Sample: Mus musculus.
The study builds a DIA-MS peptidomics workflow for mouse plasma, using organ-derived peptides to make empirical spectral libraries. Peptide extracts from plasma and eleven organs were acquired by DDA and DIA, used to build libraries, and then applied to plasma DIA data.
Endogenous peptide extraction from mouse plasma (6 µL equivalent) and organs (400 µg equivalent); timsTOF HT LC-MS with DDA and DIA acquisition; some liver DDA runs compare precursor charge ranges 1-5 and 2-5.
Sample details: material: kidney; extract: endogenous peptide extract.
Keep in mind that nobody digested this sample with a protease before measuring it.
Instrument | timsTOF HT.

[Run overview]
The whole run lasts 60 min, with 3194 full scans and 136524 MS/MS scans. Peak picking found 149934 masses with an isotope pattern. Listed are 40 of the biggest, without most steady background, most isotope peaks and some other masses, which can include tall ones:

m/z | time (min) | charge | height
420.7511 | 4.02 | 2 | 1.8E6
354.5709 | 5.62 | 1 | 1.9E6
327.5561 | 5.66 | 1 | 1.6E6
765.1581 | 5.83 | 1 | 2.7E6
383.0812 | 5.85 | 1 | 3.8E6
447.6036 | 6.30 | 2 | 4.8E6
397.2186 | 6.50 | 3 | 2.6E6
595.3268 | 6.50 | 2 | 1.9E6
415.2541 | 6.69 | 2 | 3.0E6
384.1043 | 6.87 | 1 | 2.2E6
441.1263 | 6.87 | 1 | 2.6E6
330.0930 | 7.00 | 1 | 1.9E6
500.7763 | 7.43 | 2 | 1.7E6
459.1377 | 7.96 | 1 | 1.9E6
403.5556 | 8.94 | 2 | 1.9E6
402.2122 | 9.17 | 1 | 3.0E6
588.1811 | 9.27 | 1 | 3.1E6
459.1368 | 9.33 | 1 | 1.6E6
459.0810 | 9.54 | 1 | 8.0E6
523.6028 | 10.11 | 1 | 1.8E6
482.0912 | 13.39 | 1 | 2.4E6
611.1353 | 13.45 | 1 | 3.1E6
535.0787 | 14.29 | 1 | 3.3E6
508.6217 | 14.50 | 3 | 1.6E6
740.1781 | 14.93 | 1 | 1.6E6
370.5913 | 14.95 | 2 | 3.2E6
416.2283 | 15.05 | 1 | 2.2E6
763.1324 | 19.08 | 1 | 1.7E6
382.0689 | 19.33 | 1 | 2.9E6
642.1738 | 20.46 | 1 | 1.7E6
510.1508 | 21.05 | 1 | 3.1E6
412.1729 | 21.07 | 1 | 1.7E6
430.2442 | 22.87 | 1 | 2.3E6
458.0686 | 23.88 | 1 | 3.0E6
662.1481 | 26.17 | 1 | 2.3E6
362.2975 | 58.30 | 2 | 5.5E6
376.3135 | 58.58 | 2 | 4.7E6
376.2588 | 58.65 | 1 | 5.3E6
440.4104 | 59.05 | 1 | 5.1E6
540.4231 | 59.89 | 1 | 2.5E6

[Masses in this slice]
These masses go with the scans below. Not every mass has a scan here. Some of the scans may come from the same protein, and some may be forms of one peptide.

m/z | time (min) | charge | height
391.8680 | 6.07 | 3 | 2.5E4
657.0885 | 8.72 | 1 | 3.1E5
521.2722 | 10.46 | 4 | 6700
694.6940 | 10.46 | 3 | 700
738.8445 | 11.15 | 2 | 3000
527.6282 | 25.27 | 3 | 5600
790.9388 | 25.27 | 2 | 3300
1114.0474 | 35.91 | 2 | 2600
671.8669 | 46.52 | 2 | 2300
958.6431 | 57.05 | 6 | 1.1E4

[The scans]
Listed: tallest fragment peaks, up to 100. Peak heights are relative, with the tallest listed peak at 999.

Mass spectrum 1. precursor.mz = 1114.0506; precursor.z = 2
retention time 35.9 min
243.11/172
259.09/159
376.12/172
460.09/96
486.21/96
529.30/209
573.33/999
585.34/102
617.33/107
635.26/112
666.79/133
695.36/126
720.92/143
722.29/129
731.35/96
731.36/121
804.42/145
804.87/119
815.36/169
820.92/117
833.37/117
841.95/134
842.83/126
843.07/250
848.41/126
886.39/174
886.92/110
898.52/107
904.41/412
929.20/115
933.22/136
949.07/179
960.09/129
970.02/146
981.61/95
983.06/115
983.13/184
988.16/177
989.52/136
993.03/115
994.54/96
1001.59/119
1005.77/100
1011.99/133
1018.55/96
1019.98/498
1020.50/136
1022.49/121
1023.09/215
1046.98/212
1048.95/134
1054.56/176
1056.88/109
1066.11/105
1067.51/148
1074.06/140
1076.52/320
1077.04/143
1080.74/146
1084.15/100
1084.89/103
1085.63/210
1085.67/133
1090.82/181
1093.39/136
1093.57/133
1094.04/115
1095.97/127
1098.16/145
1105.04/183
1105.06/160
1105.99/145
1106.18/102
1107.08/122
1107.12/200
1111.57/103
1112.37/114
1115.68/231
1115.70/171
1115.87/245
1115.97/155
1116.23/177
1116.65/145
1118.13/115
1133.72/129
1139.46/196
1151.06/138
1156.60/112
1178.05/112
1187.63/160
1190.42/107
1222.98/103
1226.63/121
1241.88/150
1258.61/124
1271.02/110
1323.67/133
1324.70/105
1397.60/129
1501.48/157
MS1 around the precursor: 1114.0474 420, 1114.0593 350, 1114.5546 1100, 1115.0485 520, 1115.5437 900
Potential peptides:
* (ac)-MDSKESLAPPGRDEVPSSLLG - 0.90
Interpreted peaks:
376.12  b3
486.21  b4-18
573.33  y6
815.36  b7-18
833.37  b7
886.39  b8-18
904.41  b8
970.02  y19^2+
1019.98  b19^2+
1054.56  y10-18
1067.51  b20-18^2+
1076.52  b20^2+
1105.04  precursor-18^2+
1111.57  y11-18
1226.63  y12
1323.67  y13

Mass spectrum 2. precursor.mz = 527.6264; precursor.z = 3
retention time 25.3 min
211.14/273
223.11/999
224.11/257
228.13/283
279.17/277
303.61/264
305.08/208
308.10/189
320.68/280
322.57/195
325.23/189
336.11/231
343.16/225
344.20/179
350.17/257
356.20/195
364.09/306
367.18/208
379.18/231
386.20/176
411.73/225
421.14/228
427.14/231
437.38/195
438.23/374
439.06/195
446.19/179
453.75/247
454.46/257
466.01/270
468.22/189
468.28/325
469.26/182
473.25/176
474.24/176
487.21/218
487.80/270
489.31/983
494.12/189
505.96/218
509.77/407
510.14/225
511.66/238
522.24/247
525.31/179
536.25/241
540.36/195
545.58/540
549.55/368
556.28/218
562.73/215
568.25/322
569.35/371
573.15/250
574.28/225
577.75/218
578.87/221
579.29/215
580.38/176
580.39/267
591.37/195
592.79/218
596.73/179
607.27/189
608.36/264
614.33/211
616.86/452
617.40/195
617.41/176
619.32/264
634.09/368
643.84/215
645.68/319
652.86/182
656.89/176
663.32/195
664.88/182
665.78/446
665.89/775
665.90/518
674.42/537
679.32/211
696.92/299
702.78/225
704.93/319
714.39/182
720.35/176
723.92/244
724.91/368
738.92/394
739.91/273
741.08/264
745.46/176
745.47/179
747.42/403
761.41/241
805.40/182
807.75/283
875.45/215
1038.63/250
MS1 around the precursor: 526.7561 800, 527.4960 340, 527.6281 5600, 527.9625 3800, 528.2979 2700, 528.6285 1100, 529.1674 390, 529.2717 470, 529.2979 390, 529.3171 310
Potential peptides:
* SYVQEKTAGKPILF - 0.99
Interpreted peaks:
223.11  a2
279.17  y2
350.17  b3
487.80  y9^2+
489.31  y4
607.27  b5
617.40  y5
656.89  y12-18^2+
665.89  y12^2+
674.42  y6
745.46  y7
747.42  y13^2+

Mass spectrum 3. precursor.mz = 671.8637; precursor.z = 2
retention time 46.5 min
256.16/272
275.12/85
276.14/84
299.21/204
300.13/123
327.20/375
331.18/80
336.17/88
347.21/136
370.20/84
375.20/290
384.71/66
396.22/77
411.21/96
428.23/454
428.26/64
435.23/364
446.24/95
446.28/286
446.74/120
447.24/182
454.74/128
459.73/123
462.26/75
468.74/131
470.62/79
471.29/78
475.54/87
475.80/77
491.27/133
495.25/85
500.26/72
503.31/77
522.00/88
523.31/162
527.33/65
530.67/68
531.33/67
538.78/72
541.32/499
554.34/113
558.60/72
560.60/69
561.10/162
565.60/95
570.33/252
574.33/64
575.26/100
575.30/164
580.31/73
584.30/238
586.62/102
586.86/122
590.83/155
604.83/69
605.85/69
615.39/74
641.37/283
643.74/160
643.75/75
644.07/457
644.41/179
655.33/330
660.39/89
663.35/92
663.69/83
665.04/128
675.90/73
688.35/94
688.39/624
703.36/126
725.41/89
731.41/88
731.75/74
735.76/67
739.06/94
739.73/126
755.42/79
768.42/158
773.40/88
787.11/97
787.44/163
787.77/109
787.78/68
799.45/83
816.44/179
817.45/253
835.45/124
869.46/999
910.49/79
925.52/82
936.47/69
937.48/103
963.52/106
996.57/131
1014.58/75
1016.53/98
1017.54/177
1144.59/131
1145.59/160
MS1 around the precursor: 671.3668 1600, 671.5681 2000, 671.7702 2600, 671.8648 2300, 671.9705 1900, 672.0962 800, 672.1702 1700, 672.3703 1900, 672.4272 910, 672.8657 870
Potential peptides:
* VVGAFPMAKLFY - 0.99
Interpreted peaks:
256.16  b3
276.14  internal GAF
299.21  a4
327.20  b4
375.20  internal VGAF
428.23  internal PMAK
435.23  y7^2+
500.26  y8-17^2+
541.32  internal PMAKL
570.33  y4
641.37  y5
663.35  precursor-17^2+
688.39  internal PMAKLF
773.40  b8
869.46  y7
996.57  b10-18
1014.58  b10
1016.53  y8
1144.59  y10
1145.59  y10 M+1

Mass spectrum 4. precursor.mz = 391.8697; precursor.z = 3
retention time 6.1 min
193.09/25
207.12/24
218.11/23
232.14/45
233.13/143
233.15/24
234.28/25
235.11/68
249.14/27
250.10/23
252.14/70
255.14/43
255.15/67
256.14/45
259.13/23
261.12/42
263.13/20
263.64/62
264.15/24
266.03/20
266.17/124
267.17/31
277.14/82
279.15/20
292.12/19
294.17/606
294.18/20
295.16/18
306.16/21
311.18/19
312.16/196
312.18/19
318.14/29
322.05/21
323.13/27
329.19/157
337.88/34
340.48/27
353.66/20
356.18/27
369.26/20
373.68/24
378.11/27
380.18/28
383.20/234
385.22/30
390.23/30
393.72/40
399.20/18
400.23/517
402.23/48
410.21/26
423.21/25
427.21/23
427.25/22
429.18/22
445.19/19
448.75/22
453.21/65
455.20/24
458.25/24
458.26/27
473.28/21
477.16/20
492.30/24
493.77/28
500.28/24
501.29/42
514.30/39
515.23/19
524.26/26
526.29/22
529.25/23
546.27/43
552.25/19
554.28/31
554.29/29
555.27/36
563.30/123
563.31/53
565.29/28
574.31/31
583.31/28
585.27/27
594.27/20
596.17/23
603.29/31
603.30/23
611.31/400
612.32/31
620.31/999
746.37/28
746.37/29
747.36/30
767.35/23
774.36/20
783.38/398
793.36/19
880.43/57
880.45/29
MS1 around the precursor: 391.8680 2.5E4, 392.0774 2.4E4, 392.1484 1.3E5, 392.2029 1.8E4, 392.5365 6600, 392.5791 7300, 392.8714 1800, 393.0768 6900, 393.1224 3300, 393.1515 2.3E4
Potential peptides:
* RHPYGYAGPR - 0.99
Interpreted peaks:
233.13  internal PY-28
255.14  y2-17
261.12  internal PY
266.17  a2
277.14  b2-17
294.17  b2
306.16  b5^2+
312.16  y3-17
318.14  internal PYG
329.19  y3
383.20  y4-17
400.23  y4
423.21  b7^2+
526.29  a4
546.27  y5-17
552.25  internal PYGYA
554.29  b4
563.30  y5
583.31  a5
594.27  b5-17
603.29  y6-17
611.31  b5
620.31  y6
746.37  a6
774.36  b6
783.38  y7
880.43  y8

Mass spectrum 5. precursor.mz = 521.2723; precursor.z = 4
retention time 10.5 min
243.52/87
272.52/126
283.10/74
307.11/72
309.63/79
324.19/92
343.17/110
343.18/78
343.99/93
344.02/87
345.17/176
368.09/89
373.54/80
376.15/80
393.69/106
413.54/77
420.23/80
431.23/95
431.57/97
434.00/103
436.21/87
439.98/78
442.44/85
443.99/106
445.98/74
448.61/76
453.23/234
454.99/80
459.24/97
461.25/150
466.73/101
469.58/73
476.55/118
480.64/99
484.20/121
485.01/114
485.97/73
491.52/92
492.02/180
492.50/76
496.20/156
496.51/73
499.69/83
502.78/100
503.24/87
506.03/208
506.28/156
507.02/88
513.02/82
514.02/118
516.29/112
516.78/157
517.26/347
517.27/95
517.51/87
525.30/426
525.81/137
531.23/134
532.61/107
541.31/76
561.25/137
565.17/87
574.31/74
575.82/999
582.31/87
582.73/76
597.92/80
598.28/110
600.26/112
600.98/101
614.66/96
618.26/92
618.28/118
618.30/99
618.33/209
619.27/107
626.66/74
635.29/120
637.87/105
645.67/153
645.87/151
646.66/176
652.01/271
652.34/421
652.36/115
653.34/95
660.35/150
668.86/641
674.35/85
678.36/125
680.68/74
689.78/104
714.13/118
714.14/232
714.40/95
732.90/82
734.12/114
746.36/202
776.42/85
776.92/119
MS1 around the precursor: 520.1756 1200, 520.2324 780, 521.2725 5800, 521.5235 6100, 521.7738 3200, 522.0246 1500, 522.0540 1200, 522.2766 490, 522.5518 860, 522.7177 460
Potential peptides:
* GADRMSKWTSKRGPRTFT - 0.90
Interpreted peaks:
309.63  b6^2+
345.17  b9^3+
466.73  b8^2+
503.24  a5
506.28  y4-18
507.02  y17^4+
516.29  y9-18^2+
516.78  precursor-18^4+
525.30  y9^2+
531.23  b5
575.82  y10^2+
600.26  b6-18
618.26  b6
652.01  y16^3+
652.34  y16^3+ M+1
660.35  y6-18
668.86  y11^2+
678.36  y6
732.90  y12^2+
746.36  b7
776.42  y13^2+
776.92  y13^2+ M+1

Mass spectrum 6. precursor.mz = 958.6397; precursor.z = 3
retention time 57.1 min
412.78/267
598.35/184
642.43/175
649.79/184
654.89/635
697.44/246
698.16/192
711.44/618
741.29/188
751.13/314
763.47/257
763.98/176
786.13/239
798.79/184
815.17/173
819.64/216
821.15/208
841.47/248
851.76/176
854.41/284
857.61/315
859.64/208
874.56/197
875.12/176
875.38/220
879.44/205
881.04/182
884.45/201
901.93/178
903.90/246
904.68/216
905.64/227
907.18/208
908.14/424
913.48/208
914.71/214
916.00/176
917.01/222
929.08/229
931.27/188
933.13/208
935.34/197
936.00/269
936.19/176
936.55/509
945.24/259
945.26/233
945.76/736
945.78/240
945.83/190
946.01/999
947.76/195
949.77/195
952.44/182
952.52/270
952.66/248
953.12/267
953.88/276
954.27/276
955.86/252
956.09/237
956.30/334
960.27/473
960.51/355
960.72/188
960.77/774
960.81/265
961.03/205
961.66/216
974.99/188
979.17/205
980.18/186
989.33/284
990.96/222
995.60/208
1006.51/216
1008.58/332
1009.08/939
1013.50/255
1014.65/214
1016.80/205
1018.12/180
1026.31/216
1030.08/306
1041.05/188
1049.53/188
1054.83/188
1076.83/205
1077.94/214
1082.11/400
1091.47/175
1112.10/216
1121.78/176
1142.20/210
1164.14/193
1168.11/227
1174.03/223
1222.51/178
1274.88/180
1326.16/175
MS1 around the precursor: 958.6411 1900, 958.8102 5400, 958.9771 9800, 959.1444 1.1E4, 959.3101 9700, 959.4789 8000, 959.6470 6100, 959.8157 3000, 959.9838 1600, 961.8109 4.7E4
Potential peptides: no reliable match

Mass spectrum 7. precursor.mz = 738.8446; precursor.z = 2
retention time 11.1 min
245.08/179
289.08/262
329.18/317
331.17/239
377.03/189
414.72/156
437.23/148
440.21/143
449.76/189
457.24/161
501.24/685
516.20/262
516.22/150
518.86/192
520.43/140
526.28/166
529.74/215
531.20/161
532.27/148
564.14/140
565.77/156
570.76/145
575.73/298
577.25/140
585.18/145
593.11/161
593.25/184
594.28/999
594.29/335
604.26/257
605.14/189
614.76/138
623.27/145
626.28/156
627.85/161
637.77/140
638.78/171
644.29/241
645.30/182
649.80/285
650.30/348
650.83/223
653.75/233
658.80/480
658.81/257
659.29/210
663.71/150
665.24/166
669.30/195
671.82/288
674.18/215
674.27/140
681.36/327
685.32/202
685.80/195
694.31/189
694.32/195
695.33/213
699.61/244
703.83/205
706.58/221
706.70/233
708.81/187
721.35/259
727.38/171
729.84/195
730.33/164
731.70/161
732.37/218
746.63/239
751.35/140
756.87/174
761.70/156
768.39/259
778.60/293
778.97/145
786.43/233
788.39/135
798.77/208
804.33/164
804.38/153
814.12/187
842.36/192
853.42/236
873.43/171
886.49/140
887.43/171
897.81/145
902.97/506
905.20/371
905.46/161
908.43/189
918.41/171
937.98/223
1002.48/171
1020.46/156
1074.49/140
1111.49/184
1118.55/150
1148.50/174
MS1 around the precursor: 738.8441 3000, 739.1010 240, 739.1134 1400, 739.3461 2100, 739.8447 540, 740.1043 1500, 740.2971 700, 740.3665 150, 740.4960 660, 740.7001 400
Potential peptides:
* EKAQSELSGAADEAA - 0.99
Interpreted peaks:
329.18  b3
437.23  b8^2+
440.21  b4-17
457.24  b4
501.24  b10^2+
594.28  b12^2+
604.26  y7
649.80  b13-18^2+
650.30  b13-17^2+
658.80  b13^2+
685.32  b14-18^2+
685.80  b14-17^2+
694.32  b14^2+
729.84  precursor-18^2+
730.33  precursor-17^2+
768.39  b7-18
804.38  y9
873.43  b8
1020.46  y11
1148.50  y12

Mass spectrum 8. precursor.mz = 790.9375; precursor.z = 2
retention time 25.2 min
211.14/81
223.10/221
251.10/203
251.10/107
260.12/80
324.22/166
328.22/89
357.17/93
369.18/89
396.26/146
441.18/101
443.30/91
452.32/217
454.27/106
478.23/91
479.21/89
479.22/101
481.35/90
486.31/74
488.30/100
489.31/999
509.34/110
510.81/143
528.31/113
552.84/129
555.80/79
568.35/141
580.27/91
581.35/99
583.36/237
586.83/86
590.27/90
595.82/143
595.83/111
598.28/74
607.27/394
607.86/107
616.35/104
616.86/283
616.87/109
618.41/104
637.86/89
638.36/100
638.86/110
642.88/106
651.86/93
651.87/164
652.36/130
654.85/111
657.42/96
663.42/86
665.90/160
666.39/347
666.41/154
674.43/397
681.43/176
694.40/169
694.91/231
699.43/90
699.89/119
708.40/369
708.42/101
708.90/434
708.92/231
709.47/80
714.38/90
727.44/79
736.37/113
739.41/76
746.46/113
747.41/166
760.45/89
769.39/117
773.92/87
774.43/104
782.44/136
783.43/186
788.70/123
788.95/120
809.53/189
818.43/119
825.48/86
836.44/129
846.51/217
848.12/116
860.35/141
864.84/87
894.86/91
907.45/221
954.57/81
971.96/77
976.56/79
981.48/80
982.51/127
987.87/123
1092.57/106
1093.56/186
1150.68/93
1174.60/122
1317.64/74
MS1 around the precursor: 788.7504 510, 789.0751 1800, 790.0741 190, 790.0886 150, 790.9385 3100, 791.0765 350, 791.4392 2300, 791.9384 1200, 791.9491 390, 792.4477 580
The same neutral mass as scan 2, at another charge and at about the same time. Shared peaks include that scan's b5, y4, y6, y12^2+ and y13^2+.
Potential peptides:
* SYVQEKTAGKPILF - 0.99
Interpreted peaks:
223.10  a2
251.10  b2
478.23  b4
489.31  y4
607.27  b5
616.35  y11^2+
651.86  b12^2+
652.36  b12^2+ M+1
665.90  y12^2+
674.43  y6
699.89  b13-17^2+
708.40  b13^2+
747.41  y13^2+
782.44  precursor-17^2+
846.51  y8
907.45  b8
1092.57  b10

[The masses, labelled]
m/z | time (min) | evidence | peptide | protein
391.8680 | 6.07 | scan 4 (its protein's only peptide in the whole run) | RHPYGYAGPR | Sh3bp2 (rests on one peptide)
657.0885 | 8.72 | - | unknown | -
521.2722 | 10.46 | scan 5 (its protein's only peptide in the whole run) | GADRMSKWTSKRGPRTFT | Mrpl41 (rests on one peptide)
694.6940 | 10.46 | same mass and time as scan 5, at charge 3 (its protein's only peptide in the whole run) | GADRMSKWTSKRGPRTFT | Mrpl41 (rests on one peptide)
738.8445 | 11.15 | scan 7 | EKAQSELSGAADEAA | Atp5f1d
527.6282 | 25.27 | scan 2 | SYVQEKTAGKPILF | Cert1
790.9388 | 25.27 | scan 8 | SYVQEKTAGKPILF | Cert1
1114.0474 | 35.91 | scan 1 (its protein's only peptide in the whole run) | (ac)-MDSKESLAPPGRDEVPSSLLG | Nr3c1 (rests on one peptide)
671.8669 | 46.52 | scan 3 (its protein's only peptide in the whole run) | VVGAFPMAKLFY | Opa3 (rests on one peptide)
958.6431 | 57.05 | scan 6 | unknown | -